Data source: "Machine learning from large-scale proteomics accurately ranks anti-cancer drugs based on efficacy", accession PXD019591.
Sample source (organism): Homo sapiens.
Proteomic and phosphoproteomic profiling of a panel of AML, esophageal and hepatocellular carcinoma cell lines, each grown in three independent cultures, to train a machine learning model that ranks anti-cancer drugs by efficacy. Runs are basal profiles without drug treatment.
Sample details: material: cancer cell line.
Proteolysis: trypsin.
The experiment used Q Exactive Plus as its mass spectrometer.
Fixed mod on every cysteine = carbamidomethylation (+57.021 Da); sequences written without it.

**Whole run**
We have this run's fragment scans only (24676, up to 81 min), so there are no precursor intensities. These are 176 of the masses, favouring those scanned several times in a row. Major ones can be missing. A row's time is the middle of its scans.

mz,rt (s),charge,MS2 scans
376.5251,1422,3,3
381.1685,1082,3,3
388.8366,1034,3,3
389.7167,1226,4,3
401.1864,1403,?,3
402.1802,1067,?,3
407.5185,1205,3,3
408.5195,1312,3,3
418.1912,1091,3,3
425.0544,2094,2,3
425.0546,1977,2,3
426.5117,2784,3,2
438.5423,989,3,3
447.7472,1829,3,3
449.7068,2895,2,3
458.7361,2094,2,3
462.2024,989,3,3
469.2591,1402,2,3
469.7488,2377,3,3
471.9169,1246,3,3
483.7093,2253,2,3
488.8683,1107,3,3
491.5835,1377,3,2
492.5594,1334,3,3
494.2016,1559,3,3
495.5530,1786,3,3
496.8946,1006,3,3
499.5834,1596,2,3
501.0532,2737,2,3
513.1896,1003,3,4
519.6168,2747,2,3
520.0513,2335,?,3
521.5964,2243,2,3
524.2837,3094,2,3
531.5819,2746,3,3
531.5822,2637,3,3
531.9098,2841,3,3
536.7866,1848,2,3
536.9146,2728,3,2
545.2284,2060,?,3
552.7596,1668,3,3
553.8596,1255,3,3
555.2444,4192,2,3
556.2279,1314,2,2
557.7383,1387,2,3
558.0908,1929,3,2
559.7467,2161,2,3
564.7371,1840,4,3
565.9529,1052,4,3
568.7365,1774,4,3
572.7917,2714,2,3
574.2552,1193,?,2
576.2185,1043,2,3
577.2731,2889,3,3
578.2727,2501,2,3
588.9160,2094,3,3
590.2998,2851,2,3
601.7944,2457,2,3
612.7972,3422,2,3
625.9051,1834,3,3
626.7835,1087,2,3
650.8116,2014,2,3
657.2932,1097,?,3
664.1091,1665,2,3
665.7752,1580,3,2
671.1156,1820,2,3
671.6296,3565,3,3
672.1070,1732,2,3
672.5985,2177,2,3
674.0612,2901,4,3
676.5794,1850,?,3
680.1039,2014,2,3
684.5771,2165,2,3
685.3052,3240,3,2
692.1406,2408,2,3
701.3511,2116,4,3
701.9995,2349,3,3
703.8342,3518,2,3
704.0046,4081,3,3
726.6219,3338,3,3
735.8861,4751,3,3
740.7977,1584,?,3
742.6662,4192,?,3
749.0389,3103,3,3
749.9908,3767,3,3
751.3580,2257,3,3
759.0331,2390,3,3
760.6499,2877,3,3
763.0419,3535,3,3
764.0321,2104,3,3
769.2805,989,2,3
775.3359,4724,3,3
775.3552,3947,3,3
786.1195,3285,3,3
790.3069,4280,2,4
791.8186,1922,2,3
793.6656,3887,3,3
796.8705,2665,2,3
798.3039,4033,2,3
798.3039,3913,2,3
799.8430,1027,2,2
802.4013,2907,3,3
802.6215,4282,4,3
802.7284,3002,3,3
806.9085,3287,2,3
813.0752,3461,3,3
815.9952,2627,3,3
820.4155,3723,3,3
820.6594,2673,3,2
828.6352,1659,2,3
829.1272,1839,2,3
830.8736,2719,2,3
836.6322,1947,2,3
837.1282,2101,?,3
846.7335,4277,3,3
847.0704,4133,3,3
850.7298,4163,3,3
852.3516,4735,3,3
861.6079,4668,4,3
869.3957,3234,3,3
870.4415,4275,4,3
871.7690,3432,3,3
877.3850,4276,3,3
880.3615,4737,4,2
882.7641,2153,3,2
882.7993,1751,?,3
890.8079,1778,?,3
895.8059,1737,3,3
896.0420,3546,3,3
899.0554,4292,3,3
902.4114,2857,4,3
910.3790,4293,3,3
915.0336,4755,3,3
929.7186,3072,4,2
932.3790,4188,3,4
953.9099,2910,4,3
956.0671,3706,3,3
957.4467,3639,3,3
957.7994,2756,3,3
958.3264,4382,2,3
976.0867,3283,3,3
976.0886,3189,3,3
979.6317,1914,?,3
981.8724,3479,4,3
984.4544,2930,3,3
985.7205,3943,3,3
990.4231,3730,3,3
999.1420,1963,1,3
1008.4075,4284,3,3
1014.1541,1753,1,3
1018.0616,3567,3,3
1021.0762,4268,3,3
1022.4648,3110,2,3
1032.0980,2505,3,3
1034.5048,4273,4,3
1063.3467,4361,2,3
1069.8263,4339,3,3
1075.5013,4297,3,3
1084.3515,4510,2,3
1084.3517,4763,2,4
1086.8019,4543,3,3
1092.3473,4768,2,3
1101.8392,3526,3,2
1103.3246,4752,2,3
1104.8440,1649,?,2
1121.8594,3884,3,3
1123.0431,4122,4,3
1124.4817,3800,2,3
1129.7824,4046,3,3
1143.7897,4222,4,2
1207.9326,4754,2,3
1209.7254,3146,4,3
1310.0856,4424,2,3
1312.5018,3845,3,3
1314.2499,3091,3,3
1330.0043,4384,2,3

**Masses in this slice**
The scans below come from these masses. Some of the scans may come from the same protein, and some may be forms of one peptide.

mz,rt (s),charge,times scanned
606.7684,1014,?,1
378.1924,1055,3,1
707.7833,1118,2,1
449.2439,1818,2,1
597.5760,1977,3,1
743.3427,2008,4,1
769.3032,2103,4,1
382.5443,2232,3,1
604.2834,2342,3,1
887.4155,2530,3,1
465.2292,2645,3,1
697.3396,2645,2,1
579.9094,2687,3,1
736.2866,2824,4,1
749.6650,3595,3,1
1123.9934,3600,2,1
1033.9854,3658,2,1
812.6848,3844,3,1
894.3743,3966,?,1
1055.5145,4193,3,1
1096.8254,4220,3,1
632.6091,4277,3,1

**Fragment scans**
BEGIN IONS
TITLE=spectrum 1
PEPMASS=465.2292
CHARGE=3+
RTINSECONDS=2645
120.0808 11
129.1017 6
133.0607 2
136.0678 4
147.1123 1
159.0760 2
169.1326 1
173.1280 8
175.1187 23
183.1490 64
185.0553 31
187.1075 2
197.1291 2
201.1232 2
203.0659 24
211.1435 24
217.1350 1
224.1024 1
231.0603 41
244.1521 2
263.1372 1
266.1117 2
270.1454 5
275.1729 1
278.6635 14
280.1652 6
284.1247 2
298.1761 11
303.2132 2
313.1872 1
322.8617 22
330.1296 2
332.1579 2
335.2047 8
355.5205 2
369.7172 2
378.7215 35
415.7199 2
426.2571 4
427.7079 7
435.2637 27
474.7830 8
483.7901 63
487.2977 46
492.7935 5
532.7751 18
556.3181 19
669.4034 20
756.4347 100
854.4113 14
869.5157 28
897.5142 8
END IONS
Matched peaks:
ion	m/z
y1 +R	175.1187
y2 +K	303.2132
y4 +PS	487.2977
y4 2+	244.1521
y7 +SLS[+79.9663]	854.4113
y7 2+	427.7079
y9 2+ +PL	532.7751
y9 3+	355.5205
b2 +DD	231.0603
b3 +V	330.1296
y5-H3PO4	556.3181
y5-H3PO4 2+	278.6635
y6-H3PO4	669.4034
y6-H3PO4 2+	335.2047
y7-H3PO4	756.4347
y7-H3PO4 2+	378.7215
y8-H3PO4	869.5157
y8-H3PO4 2+	435.2637
y9-H3PO4 2+	483.7901
a2	203.0659
VP-CO internal	169.1326
LS-CO internal	173.1280
PL-CO internal	183.1490
VP internal	197.1291
LS internal	201.1232
PL internal	211.1435
PLS-H2O internal	280.1652
PLS internal	298.1761
PSK internal	313.1872
Call: DDVPLSLS[+79.9663]PSKR, probability 0.99

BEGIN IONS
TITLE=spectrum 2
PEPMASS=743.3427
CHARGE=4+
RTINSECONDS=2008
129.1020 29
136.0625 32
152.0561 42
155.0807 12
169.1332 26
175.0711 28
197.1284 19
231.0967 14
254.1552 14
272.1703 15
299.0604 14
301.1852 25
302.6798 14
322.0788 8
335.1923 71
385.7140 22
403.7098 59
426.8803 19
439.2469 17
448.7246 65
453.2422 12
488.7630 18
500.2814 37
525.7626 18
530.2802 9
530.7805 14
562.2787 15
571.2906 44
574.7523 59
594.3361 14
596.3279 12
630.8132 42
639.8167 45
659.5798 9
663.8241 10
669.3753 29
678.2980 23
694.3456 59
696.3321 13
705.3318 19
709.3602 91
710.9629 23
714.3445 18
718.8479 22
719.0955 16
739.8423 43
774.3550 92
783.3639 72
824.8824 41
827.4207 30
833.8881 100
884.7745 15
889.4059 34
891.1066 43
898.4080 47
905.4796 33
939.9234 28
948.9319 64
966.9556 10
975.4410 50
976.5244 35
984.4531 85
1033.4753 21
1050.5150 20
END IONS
Matched peaks:
ion	m/z
y2 +PR	272.1703
y6	669.3753
y6 2+	335.1923
y7 2+ +T	385.7140
y11 2+	571.2906
y12 2+ +H	639.8167
y12 3+	426.8803
y13 2+ +M	705.3318
b7	709.3602
b8 2+ +P	403.7098
b9 +V	905.4796
b9 2+	453.2422
b10 +A	976.5244
b10 2+	488.7630
y11-H2O 2+	562.2787
y12-H2O 2+	630.8132
y13-H2O 2+	696.3321
y14-H3PO4 2+	739.8423
y15-H3PO4 2+	783.3639
y16-H3PO4 2+	833.8881
y17-H3PO4 2+	898.4080
y18-H3PO4 2+	948.9319
y19-H3PO4 2+	984.4531
b11-H2O 2+	530.2802
a2	175.0711
precursor-H3PO4 4+	718.8479
PG internal	155.0807
PV-CO internal	169.1332
PV internal	197.1284
TE internal	231.0967
precursor-H3PO4 4+ M+1	719.0955
Call: DSPGRPVPVATETSS[+79.9663]MHGANETPSGRPR, probability 0.60; or DSPGRPVPVATETSSMHGANET[+79.9663]PSGRPR, probability 0.20; or DSPGRPVPVATETS[+79.9663]SMHGANETPSGRPR, probability 0.15
The site of the modification is ambiguous.

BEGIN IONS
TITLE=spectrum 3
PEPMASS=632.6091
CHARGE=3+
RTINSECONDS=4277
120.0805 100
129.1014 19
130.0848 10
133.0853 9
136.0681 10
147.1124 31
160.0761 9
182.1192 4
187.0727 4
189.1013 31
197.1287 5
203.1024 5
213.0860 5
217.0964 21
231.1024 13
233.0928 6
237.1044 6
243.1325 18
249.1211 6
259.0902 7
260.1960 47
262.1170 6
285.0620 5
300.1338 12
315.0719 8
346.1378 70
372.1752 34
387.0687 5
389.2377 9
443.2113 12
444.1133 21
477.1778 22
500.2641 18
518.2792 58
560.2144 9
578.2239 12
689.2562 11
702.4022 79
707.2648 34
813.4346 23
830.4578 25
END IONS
Matched peaks:
ion	m/z
y1 +K	147.1124
y2 +I	260.1960
y3 +E	389.2377
y4 +E	518.2792
y6 +AL	702.4022
y7 +Q	830.4578
b2 +S[+79.9663]F	315.0719
b3 +E	444.1133
y1-H2O	129.1014
y1-NH3	130.0848
y4-H2O	500.2641
y7-NH3	813.4346
b2-H3PO4	217.0964
b3-H3PO4	346.1378
b4-H3PO4	477.1778
b5-H3PO4	578.2239
b6-H3PO4	707.2648
MT internal	233.0928
LE internal	243.1325
EE internal	259.0902
FN internal	262.1170
LEE internal	372.1752
ALEE internal	443.2113
imm. F	120.0805
Call: S[+79.9663]FEMTEFNQALEEIK, probability 0.99

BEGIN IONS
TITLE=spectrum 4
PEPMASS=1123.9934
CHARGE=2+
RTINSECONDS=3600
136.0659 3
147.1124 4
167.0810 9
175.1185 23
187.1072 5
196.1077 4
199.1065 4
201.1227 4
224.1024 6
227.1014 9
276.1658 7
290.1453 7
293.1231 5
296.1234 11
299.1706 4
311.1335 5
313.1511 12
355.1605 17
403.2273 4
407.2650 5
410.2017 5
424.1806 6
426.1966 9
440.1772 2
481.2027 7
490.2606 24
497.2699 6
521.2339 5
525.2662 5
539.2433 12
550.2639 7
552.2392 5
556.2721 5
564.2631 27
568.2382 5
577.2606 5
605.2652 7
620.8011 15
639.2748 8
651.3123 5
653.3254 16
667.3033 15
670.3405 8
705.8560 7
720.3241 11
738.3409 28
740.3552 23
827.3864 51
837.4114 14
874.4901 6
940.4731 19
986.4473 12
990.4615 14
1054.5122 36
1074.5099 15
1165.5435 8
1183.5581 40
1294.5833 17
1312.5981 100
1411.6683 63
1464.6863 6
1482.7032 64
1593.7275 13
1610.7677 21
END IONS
Matched peaks:
ion	m/z
y1 +R	175.1185
y2 +D	290.1453
y3 +L	403.2273
y4 +S	490.2606
y5 +Y	653.3254
y6 +S	740.3552
y7 +S	827.3864
y8 +L	940.4731
y9 +N	1054.5122
y10 +E	1183.5581
y11 +E	1312.5981
y12 +V	1411.6683
y13 +A	1482.7032
y14 +Q	1610.7677
b2 +VS	187.1072
y10-H2O	1165.5435
y11-H2O	1294.5833
y13-H2O	1464.6863
y14-NH3	1593.7275
b4-H3PO4	313.1511
b5-H3PO4	410.2017
b6-H3PO4	539.2433
b7-H3PO4	667.3033
b8-H3PO4	738.3409
b9-H3PO4	837.4114
PE-CO internal	199.1065
LS internal	201.1227
PE internal	227.1014
QAV internal	299.1706
PEQ internal	355.1605
PEQA internal	426.1966
PEQAV internal	525.2662
Call: VSGS[+79.9663]PEQAVEENLSSYSLDR, probability 0.98

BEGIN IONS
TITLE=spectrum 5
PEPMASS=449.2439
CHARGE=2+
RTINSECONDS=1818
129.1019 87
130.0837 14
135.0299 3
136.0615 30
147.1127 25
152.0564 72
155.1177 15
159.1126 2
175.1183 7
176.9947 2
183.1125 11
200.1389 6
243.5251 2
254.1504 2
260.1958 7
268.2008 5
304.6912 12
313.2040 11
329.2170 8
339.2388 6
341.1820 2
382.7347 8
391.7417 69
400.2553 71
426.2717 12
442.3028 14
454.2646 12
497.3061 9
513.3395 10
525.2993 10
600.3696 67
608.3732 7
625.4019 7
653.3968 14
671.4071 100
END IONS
Matched peaks:
ion	m/z
y1 +K	147.1127
b2 +KA	200.1389
b4 +SL	400.2553
b5 +L	513.3395
y1-H2O	129.1019
y1-NH3	130.0837
y6-H3PO4	600.3696
y7-H3PO4	671.4071
b2-NH3	183.1125
b7-H3PO4	653.3968
Call: KASLLS[+79.9663]AK, probability 0.90; or KAS[+79.9663]LLSAK, probability 0.05
The site of the modification is ambiguous.

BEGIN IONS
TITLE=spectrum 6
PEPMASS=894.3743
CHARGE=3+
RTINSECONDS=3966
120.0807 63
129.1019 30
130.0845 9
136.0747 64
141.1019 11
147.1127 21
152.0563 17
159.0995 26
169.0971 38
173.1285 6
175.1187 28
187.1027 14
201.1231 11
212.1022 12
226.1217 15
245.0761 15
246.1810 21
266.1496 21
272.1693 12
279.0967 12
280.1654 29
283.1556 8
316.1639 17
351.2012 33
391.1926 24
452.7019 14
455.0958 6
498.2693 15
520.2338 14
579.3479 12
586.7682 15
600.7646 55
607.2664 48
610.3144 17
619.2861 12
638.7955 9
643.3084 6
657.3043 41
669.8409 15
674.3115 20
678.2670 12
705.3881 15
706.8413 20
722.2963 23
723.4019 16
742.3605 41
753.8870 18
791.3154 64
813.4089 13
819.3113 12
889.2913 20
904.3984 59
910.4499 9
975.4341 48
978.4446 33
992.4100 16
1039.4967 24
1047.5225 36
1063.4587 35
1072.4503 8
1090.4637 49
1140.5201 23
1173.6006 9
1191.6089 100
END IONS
Matched peaks:
ion	m/z
y1 +R	175.1187
y3 +SE	391.1926
y4 +E	520.2338
y5 +S	607.2664
y6 +D	722.2963
y7 +S[+79.9663]	889.2913
b7	610.3144
b8 +L	723.4019
y7-H3PO4	791.3154
y8-H3PO4	904.3984
y8-H3PO4 2+	452.7019
y9-H3PO4	975.4341
y10-H3PO4	1090.4637
b8-H2O	705.3881
PPA internal	266.1496
PPASIL internal	579.3479
imm. F	120.0807
imm. Y	136.0747
Call: GSPPASILSEDEFYDALS[+79.9663]DSESER, probability 0.90

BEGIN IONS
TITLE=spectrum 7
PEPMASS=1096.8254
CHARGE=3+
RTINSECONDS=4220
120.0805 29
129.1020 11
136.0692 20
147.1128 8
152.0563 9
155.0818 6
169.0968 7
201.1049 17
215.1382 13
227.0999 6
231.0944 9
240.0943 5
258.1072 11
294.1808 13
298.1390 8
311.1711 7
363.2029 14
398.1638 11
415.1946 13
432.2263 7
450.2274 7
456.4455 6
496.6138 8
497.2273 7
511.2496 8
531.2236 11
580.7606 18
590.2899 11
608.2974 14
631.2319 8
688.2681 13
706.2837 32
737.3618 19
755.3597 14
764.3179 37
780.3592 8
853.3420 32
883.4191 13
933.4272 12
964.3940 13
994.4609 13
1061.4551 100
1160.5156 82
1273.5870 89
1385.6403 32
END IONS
Matched peaks:
ion	m/z
y1 +K	147.1128
y2 +F	294.1808
y3 2+ +S[+79.9663]	231.0944
y6 +GTS	706.2837
y7 +F	853.3420
b6	764.3179
b9 +PAE	1061.4551
b9 2+	531.2236
b10 +V	1160.5156
b10 2+	580.7606
b11 +L	1273.5870
b15 2+	780.3592
y1-H2O	129.1020
y3-H3PO4	363.2029
y4-H3PO4	450.2274
y6-H3PO4	608.2974
y6-H2O	688.2681
y7-H3PO4	755.3597
y8-H3PO4	883.4191
y8-NH3	964.3940
PA internal	169.0968
EQ internal	258.1072
PAE internal	298.1390
imm. F	120.0805
Call: EESFRDPAEVLGTGAEVDYLEQFGTSS[+79.9663]FK, probability 0.75; or EESFRDPAEVLGTGAEVDYLEQFGTS[+79.9663]SFK, probability 0.15; or none of these, probability 0.10
The site of the modification is ambiguous.

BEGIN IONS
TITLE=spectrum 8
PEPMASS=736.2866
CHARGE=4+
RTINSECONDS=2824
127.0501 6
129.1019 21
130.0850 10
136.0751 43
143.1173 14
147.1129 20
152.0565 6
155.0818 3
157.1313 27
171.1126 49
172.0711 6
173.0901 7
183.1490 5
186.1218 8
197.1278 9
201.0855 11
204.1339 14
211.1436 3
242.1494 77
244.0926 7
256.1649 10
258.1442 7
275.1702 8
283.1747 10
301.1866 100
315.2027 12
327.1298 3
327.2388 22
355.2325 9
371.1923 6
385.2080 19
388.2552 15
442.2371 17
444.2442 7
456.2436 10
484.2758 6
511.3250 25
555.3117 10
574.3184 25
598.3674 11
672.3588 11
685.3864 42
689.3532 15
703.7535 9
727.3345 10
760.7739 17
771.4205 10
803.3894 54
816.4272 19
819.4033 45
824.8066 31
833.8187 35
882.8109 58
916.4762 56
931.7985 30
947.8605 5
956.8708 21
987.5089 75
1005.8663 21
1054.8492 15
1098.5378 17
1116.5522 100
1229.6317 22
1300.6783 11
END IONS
Matched peaks:
ion	m/z
y1 +K	147.1129
y2 +G	204.1339
y3 +P	301.1866
y5 +PL	511.3250
y5 2+	256.1649
y7 +SS	685.3864
y8 +M	816.4272
b4	442.2371
b15 2+	931.7985
y1-H2O	129.1019
y1-NH3	130.0850
y2-H2O	186.1218
y3-H2O	283.1747
b7-H3PO4	727.3345
b12-H3PO4 2+	703.7535
b13-H3PO4 2+	760.7739
b15-H3PO4 2+	882.8109
b17-H2O 2+	1054.8492
SSPL internal	385.2080
imm. Y	136.0751
Call: GRLDS[+79.9663]SEMDHS[+79.9663]ENEDYTMSSPLPGK, probability 0.50; or GRLDSS[+79.9663]EMDHS[+79.9663]ENEDYTMSSPLPGK, probability 0.40; or GRLDS[+79.9663]S[+79.9663]EMDHSENEDYTMSSPLPGK, probability 0.10
The site of the modification is ambiguous.

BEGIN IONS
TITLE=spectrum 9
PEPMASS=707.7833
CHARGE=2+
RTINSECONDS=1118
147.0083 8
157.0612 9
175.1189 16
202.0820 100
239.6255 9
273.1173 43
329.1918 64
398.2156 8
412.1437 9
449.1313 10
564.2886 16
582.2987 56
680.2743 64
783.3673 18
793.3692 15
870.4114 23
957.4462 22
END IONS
Matched peaks:
ion	m/z
y1 +R	175.1189
y3 +PG	329.1918
y6 +PSS[+79.9663]	680.2743
b2 +SN	202.0820
b3 +A	273.1173
y4-H3PO4	398.2156
y6-H3PO4	582.2987
y8-H3PO4	783.3673
y9-H3PO4	870.4114
y10-H3PO4	957.4462
Call: SNASSSSNPSS[+79.9663]PGR, probability 0.95

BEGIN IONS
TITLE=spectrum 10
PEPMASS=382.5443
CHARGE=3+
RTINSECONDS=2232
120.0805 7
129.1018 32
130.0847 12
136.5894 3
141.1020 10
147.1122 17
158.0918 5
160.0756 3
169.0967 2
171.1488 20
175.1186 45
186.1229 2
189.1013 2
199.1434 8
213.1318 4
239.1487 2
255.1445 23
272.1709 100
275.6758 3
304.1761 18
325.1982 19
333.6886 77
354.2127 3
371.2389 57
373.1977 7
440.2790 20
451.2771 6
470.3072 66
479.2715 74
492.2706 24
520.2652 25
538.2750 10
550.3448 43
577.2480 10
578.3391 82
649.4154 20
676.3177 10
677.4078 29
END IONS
Matched peaks:
ion	m/z
y1 +R	175.1186
y2 +P	272.1709
y2 2+	136.5894
y3 +V	371.2389
y3 2+	186.1229
y4 +V	470.3072
y8 2+	440.2790
b5	577.2480
b6 +V	676.3177
y1-NH3	158.0918
y2-NH3	255.1445
y3-NH3	354.2127
b2-H3PO4	169.0967
b3-H3PO4	325.1982
b5-H3PO4	479.2715
b6-H3PO4	578.3391
b7-H3PO4	677.4078
VV-CO internal	171.1488
VV internal	199.1434
Call: S[+79.9663]VRPGVVVPR, probability 0.99

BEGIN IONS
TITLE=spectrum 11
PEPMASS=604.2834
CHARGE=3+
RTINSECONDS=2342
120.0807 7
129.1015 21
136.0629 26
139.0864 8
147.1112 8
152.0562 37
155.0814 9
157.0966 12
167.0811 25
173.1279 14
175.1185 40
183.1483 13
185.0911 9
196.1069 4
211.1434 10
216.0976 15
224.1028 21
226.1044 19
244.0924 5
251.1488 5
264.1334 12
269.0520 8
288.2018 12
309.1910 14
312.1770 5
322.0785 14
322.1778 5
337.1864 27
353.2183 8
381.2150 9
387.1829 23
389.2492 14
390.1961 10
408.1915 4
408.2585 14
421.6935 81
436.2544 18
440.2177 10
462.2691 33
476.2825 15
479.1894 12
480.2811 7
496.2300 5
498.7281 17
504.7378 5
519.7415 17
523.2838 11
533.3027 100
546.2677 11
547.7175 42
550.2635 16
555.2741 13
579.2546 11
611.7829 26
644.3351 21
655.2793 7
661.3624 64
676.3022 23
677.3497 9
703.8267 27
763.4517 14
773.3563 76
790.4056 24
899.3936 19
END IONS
Matched peaks:
ion	m/z
y1 +R	175.1185
y2 +L	288.2018
y3 +T	389.2492
y4 +S	476.2825
y5 +G	533.3027
y6 +Q	661.3624
y7 +E	790.4056
b2 +TS[+79.9663]	269.0520
b4 +PL	479.1894
y6-NH3	644.3351
y6-H2O 2+	322.1778
b4-H3PO4	381.2150
b5-H3PO4	480.2811
Call: TS[+79.9663]PLVSQNNEQGSTLR, probability 0.85; or T[+79.9663]SPLVSQNNEQGSTLR, probability 0.15
The site of the modification is ambiguous.

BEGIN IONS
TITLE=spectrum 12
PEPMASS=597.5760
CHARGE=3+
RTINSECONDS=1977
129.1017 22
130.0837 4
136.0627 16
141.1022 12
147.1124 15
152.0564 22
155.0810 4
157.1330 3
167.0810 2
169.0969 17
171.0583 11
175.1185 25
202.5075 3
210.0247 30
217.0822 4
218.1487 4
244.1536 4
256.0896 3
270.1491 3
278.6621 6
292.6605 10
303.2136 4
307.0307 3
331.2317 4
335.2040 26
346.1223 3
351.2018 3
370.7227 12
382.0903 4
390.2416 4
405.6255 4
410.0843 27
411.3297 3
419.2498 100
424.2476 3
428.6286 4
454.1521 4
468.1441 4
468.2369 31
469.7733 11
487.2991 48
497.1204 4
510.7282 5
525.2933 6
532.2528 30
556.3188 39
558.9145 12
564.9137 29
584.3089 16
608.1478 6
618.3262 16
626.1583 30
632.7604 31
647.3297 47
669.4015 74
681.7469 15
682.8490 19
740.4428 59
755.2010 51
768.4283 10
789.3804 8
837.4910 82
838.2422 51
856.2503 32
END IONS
Matched peaks: -
Call: not identified

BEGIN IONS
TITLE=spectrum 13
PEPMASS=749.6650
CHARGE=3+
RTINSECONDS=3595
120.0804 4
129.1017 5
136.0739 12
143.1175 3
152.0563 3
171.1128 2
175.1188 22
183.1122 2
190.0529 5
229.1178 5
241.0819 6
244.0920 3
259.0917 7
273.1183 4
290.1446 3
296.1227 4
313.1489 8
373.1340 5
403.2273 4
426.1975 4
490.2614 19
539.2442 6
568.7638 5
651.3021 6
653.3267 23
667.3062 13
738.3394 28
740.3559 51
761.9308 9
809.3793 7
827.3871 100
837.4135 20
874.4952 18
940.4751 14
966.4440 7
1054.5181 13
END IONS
Same neutral mass as scan 4, in a different charge state and at about the same time. Recurring here: scan 4's y2, y3, y4, y5, y6, y7, y8 and y9.
Matched peaks:
ion	m/z
y1 +R	175.1188
y2 +D	290.1446
y3 +L	403.2273
y4 +S	490.2614
y5 +Y	653.3267
y6 +S	740.3559
y7 +S	827.3871
y8 +L	940.4751
y9 +N	1054.5181
y2-NH3	273.1183
y7-H2O	809.3793
b4-H3PO4	313.1489
b6-H3PO4	539.2442
b7-H3PO4	667.3062
b8-H3PO4	738.3394
b9-H3PO4	837.4135
b10-H3PO4	966.4440
AV-CO internal	143.1175
AV internal	171.1128
VE internal	229.1178
EE-H2O internal	241.0819
EN internal	244.0920
EE internal	259.0917
EEN internal	373.1340
PEQA internal	426.1975
imm. Y	136.0739
Call: VSGS[+79.9663]PEQAVEENLSSYSLDR, probability 0.80; or VS[+79.9663]GSPEQAVEENLSSYSLDR, probability 0.15
The site of the modification is ambiguous.

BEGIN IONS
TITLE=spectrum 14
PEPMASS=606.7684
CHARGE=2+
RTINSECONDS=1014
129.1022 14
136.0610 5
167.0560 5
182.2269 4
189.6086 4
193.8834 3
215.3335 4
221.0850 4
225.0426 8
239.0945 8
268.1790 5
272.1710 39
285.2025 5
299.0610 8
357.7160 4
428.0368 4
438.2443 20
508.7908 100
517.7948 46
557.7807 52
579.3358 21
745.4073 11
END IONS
Matched peaks:
ion	m/z
y2 +PR	272.1710
b2 +KR	285.2025
y4-H3PO4	438.2443
b2-NH3	268.1790
b5-H3PO4	579.3358
precursor-H3PO4 2+	557.7807
Call: KRPQS[+79.9663]PS[+79.9663]PR, probability 0.90

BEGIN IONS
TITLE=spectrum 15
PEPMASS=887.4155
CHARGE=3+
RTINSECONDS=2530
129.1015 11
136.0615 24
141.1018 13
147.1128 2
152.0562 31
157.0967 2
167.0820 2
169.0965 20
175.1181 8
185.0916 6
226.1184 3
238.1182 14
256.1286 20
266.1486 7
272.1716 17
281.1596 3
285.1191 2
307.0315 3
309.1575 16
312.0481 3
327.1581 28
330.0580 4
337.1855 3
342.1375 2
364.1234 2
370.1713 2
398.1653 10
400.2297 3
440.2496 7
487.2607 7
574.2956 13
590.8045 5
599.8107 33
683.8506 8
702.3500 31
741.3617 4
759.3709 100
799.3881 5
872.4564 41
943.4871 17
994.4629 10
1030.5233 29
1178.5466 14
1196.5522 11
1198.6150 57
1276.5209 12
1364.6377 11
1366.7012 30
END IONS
Matched peaks:
ion	m/z
y1 +R	175.1181
y2 +P	272.1716
y3 +Q	400.2297
y4 +S	487.2607
y5 +S	574.2956
y7 +GA	702.3500
y8 +G	759.3709
y9 +I	872.4564
y10 +A	943.4871
y11 +S	1030.5233
y13 +PA	1198.6150
y13 2+	599.8107
y15 +PA	1366.7012
y15 2+	683.8506
b9	799.3881
y8-H2O	741.3617
y13-H2O 2+	590.8045
b5-H2O	398.1653
b14-H3PO4	1196.5522
b14-H2O	1276.5209
b16-H3PO4	1364.6377
PA-CO internal	141.1018
PA internal	169.0965
QP internal	226.1184
PTG-H2O internal	238.1182
PTG internal	256.1286
PAP internal	266.1486
PAPA internal	337.1855
PASAI internal	440.2496
Call: [+42.0106]-ASGSAGKPTGEAAS[+79.9663]PAPASAIGGASSQPR, probability 0.85; or none of these, probability 0.15

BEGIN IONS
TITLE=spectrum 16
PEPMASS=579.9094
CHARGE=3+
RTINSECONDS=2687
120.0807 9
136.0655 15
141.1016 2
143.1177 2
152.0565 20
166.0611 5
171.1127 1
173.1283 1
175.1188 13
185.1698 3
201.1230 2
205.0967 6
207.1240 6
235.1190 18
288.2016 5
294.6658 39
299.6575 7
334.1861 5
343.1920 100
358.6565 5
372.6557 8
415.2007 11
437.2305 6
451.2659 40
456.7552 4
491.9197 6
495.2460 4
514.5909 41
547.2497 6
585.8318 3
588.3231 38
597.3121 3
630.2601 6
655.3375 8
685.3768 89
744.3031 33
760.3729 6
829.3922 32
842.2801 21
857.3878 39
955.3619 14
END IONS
Matched peaks:
ion	m/z
y1 +R	175.1188
y2 +L	288.2016
y3 +Y	451.2659
y4 +H	588.3231
y4 2+	294.6658
y5 +P	685.3768
y5 2+	343.1920
y8 2+ +GGI	456.7552
y12-H2O 2+	655.3375
b8-H3PO4	842.2801
b9-H3PO4	955.3619
precursor-H3PO4 3+	547.2497
GI-CO internal	143.1177
GI internal	171.1127
PH-CO internal	207.1240
PH internal	235.1190
Call: S[+79.9663]Y[+79.9663]GSRN[+0.9840]GGIPHYLR, probability 0.70; or none of these, probability 0.30

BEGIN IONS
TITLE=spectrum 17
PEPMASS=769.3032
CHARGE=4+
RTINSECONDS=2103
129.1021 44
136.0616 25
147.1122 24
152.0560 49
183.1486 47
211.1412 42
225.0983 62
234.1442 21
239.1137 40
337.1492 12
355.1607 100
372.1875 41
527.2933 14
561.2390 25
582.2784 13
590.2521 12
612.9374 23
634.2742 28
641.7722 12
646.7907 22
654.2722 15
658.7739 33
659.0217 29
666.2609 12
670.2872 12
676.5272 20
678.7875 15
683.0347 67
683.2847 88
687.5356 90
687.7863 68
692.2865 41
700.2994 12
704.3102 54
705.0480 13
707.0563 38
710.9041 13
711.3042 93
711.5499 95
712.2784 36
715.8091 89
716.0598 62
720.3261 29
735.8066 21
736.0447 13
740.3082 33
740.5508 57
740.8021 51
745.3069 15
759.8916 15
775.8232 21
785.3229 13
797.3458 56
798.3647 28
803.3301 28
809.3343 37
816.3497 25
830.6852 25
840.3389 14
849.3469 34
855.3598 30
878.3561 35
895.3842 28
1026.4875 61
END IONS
Matched peaks:
ion	m/z
y1 +K	147.1122
y2 +S	234.1442
b2 +LP	211.1412
b7	798.3647
b9 +ID	1026.4875
b10 2+ +H	582.2784
b11 2+ +E	646.7907
b12 2+ +D	704.3102
b14 2+ +AD	797.3458
b16 3+ +KD	612.9374
y1-H2O	129.1021
y12-H3PO4 2+	692.2865
a2	183.1486
Call: LPSHSFEIDHEDADKDEDTTS[+79.9663]HSS[+79.9663]SK, probability 0.15; or LPSHSFEIDHEDADKDEDTTSHS[+79.9663]S[+79.9663]SK, probability 0.10; or LPSHSFEIDHEDADKDEDTTS[+79.9663]HS[+79.9663]SSK, probability 0.10; or LPSHSFEIDHEDADKDEDTT[+79.9663]SHSS[+79.9663]SK, probability 0.10; or none of these, probability 0.55
The site of the modification is ambiguous.

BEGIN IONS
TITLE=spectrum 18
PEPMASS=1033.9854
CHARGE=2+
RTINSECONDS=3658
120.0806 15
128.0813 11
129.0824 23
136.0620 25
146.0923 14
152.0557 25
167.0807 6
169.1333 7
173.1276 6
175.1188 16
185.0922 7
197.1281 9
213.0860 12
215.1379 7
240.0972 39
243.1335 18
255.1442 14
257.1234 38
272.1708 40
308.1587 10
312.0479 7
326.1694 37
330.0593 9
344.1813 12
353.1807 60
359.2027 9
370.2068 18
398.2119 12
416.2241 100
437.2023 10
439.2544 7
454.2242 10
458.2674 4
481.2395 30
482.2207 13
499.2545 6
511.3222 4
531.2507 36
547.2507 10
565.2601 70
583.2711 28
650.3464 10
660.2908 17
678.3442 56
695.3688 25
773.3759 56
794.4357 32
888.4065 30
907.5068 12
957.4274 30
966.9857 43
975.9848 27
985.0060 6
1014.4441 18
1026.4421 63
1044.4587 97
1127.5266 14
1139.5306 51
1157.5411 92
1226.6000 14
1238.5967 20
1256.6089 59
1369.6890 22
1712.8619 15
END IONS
Matched peaks:
ion	m/z
y1 +R	175.1188
y2 +P	272.1708
y3 +S	359.2027
y4 +G	416.2241
y5 +D	531.2507
y6 +E	660.2908
y7 +L	773.3759
y8 +D	888.4065
b2 +QQ	257.1234
b3 +L	370.2068
b4 +E	499.2545
y2-NH3	255.1442
y4-H2O	398.2119
y9-H3PO4	957.4274
y10-H3PO4	1044.4587
y11-H3PO4	1157.5411
y12-H3PO4	1256.6089
y13-H3PO4	1369.6890
y16-H3PO4	1712.8619
b2-NH3	240.0972
b3-NH3	353.1807
b4-H2O	481.2395
b4-NH3	482.2207
b5-NH3	583.2711
b6-H2O	695.3688
b7-H2O	794.4357
SP-H2O internal	167.0807
SP internal	185.0922
TL-H2O internal	197.1281
TL internal	215.1379
LE internal	243.1335
LET-H2O internal	326.1694
LET internal	344.1813
Call: QQLETLVLSS[+79.9663]DLEDGSPR, probability 0.85; or QQLETLVLS[+79.9663]SDLEDGSPR, probability 0.10
The site of the modification is ambiguous.

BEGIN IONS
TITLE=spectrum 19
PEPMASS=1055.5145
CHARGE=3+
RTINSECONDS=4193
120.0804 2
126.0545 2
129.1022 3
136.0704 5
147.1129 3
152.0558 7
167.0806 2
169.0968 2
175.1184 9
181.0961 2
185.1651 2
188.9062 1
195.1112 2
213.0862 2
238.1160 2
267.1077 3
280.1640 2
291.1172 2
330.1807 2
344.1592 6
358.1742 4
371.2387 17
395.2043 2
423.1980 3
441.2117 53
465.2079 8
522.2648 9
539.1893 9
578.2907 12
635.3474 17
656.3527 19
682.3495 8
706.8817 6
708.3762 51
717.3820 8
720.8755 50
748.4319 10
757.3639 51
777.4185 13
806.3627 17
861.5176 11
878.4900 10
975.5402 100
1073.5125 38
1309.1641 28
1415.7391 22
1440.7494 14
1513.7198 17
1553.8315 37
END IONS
Matched peaks:
ion	m/z
y1 +R	175.1184
y3 +PV	371.2387
y9	1073.5125
b5	522.2648
b6 +L	635.3474
b7 +L	748.4319
b8 +L	861.5176
b12 2+	656.3527
b13 +E	1440.7494
b13 2+	720.8755
b14 +L	1553.8315
b14 2+	777.4185
y8-H3PO4	878.4900
y9-H3PO4	975.5402
y13-H3PO4	1513.7198
y13-H3PO4 2+	757.3639
a2	185.1651
PP internal	195.1112
DP internal	213.0862
HE internal	267.1077
PPY internal	358.1742
LGDH internal	423.1980
PTHE internal	465.2079
PPYT[+79.9663] internal	539.1893
PTHEL internal	578.2907
Call: VLGDHLLLDPTHELPPYT[+79.9663]PPPMLS[+79.9663]PVR, probability 0.70; or VLGDHLLLDPTHELPPY[+79.9663]TPPPMLS[+79.9663]PVR, probability 0.20
The site of the modification is ambiguous.

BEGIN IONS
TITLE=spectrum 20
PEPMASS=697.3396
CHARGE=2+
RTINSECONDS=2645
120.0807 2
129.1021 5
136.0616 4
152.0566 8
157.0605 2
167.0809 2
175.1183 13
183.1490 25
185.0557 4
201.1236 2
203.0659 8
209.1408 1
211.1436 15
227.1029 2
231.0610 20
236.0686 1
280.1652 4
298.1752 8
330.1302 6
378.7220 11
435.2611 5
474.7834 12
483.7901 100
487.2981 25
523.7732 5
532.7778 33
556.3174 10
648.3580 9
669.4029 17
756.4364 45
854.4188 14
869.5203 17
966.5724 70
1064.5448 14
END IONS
The same neutral mass as scan 1, in a different charge state and at about the same time. Recurring here: that scan's b2, b3, y1, y4, y7 and y9 2+.
Matched peaks:
ion	m/z
y1 +R	175.1183
y4 +PSK	487.2981
y7 +SLS[+79.9663]	854.4188
y9 +PL	1064.5448
y9 2+	532.7778
b2 +DD	231.0610
b3 +V	330.1302
y5-H3PO4	556.3174
y6-H3PO4	669.4029
y7-H3PO4	756.4364
y7-H3PO4 2+	378.7220
y8-H3PO4	869.5203
y8-H3PO4 2+	435.2611
y9-H3PO4	966.5724
y9-H3PO4 2+	483.7901
y9-H2O 2+	523.7732
a2	203.0659
precursor-H3PO4 2+	648.3580
PL-CO internal	183.1490
LS internal	201.1236
PL internal	211.1436
PLS-H2O internal	280.1652
PLS internal	298.1752
Call: DDVPLSLS[+79.9663]PSKR, probability 0.99

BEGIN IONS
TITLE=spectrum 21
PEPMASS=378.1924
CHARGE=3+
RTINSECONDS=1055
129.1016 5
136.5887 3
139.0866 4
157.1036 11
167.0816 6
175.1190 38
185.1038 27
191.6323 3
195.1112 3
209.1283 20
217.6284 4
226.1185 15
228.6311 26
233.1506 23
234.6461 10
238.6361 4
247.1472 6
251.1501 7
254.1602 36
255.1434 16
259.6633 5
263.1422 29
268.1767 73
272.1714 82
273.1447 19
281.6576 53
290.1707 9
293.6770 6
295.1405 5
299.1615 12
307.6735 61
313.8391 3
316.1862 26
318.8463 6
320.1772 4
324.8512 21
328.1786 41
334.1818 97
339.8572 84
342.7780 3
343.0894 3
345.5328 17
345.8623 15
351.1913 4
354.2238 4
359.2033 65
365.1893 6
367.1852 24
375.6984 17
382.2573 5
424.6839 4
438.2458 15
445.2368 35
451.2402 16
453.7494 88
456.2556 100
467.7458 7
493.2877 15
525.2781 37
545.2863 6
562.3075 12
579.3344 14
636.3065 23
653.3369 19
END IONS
Matched peaks:
ion	m/z
y1 +R	175.1190
y2 +P	272.1714
y2 2+	136.5887
y3 +S	359.2033
y4 +P	456.2556
y4 2+	228.6311
y7 2+ +PQS[+79.9663]	424.6839
b3 +KRP	382.2573
b3 2+	191.6323
y2-H2O	254.1602
y2-NH3	255.1434
y4-H2O	438.2458
y5-H3PO4	525.2781
y5-H3PO4 2+	263.1422
y6-H3PO4	653.3369
y7-H3PO4 2+	375.6984
y8-H3PO4 2+	453.7494
b2-NH3	268.1767
b4-NH3	493.2877
b4-NH3 2+	247.1472
b5-H3PO4	579.3344
b5-H3PO4 2+	290.1707
precursor-H3PO4 3+	345.5328
PQ internal	226.1185
Call: KRPQS[+79.9663]PSPR, probability 0.99

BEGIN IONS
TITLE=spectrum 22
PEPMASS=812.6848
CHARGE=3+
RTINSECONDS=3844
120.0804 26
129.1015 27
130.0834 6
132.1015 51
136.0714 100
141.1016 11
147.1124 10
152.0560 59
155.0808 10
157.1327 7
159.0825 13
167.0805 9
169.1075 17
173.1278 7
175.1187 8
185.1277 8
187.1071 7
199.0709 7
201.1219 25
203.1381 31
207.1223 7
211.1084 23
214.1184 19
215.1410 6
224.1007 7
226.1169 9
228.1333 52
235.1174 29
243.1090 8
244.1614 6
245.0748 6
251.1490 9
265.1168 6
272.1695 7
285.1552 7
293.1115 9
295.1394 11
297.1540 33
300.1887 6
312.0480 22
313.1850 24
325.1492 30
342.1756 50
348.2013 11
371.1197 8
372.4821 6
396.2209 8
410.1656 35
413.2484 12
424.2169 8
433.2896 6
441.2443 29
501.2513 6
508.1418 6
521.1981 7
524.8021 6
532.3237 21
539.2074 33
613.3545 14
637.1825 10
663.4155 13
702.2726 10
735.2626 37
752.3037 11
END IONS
Matched peaks:
ion	m/z
y1 +L	132.1015
y2 +A	203.1381
y6	663.4155
b2 +VQ	228.1333
b3 +G	285.1552
b4 +G	342.1756
b5 +V	441.2443
y2-H2O	185.1277
b2-NH3	211.1084
b4-NH3	325.1492
b5-NH3	424.2169
a5	413.2484
GGV internal	214.1184
PAG internal	226.1169
QGG internal	243.1090
PHL internal	348.2013
PAGS[+79.9663]D internal	508.1418
PHLIA internal	532.3237
PAGS[+79.9663]DE internal	637.1825
Call: VQGGVPAGS[+79.9663]DEYEDECPHLIAL, probability 0.50; or VQGGVPAGSDEY[+79.9663]EDECPHLIAL, probability 0.40
The site of the modification is ambiguous.

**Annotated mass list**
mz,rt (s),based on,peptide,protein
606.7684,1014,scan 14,KRPQS[+79.9663]PS[+79.9663]PR,SCAF11
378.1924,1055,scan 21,KRPQS[+79.9663]PSPR,SCAF11
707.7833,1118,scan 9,SNASSSSNPSS[+79.9663]PGR,PDS5B
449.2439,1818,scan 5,KASLLS[+79.9663]AK (site uncertain),SASH1
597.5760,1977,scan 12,not assigned,-
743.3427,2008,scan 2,DSPGRPVPVATETSS[+79.9663]MHGANETPSGRPR (site uncertain),TACC3
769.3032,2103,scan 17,LPSHSFEIDHEDADKDEDTTS[+79.9663]HSS[+79.9663]SK (only a guess),"DOCK10, if the peptide is right"
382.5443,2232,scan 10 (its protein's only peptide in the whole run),S[+79.9663]VRPGVVVPR,ANKRD33B (rests on one peptide)
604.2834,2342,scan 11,TS[+79.9663]PLVSQNNEQGSTLR (site uncertain),JMJD1C
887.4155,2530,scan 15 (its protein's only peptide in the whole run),[+42.0106]-ASGSAGKPTGEAAS[+79.9663]PAPASAIGGASSQPR,TLNRD1 (rests on one peptide)
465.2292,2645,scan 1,DDVPLSLS[+79.9663]PSKR,LRWD1
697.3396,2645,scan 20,DDVPLSLS[+79.9663]PSKR,LRWD1
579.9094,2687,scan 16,S[+79.9663]Y[+79.9663]GSRN[+0.9840]GGIPHYLR (uncertain),"CLASP1, if the peptide is right"
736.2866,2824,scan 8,GRLDS[+79.9663]SEMDHS[+79.9663]ENEDYTMSSPLPGK (site uncertain),PDS5B
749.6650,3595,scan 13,VSGS[+79.9663]PEQAVEENLSSYSLDR (site uncertain),TACC3
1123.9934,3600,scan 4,VSGS[+79.9663]PEQAVEENLSSYSLDR,TACC3
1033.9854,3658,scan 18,QQLETLVLSS[+79.9663]DLEDGSPR (site uncertain),CARD9
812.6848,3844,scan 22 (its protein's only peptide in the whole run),VQGGVPAGS[+79.9663]DEYEDECPHLIAL (site uncertain),RIOK2 (rests on one peptide)
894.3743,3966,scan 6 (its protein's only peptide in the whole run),GSPPASILSEDEFYDALS[+79.9663]DSESER,OSBPL1A (rests on one peptide)
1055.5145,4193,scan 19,VLGDHLLLDPTHELPPYT[+79.9663]PPPMLS[+79.9663]PVR (site uncertain),TRERF1
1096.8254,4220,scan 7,EESFRDPAEVLGTGAEVDYLEQFGTSS[+79.9663]FK (site uncertain),TACC3
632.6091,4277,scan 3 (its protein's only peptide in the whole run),S[+79.9663]FEMTEFNQALEEIK,RIOK2 (rests on one peptide)

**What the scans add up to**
- Scans 2, 4, 7 and 13: 3 peptides of Transforming acidic coiled-coil-containing protein 3 (TACC3, Q9Y6A5). These scans cover residues 174-193, 522-550 and 569-596 of its 838 residues.
- Scans 3 and 22: 2 peptides of Serine/threonine-protein kinase RIO2 (RIOK2, Q9BVS4). These scans cover residues 390-404 and 434-455 of its 552 residues.
- Scans 8 and 9: 2 peptides of Sister chromatid cohesion protein PDS5 homolog B (PDS5B, Q9NTI5). These scans cover residues 1156-1169 and 1172-1196 of its 1447 residues.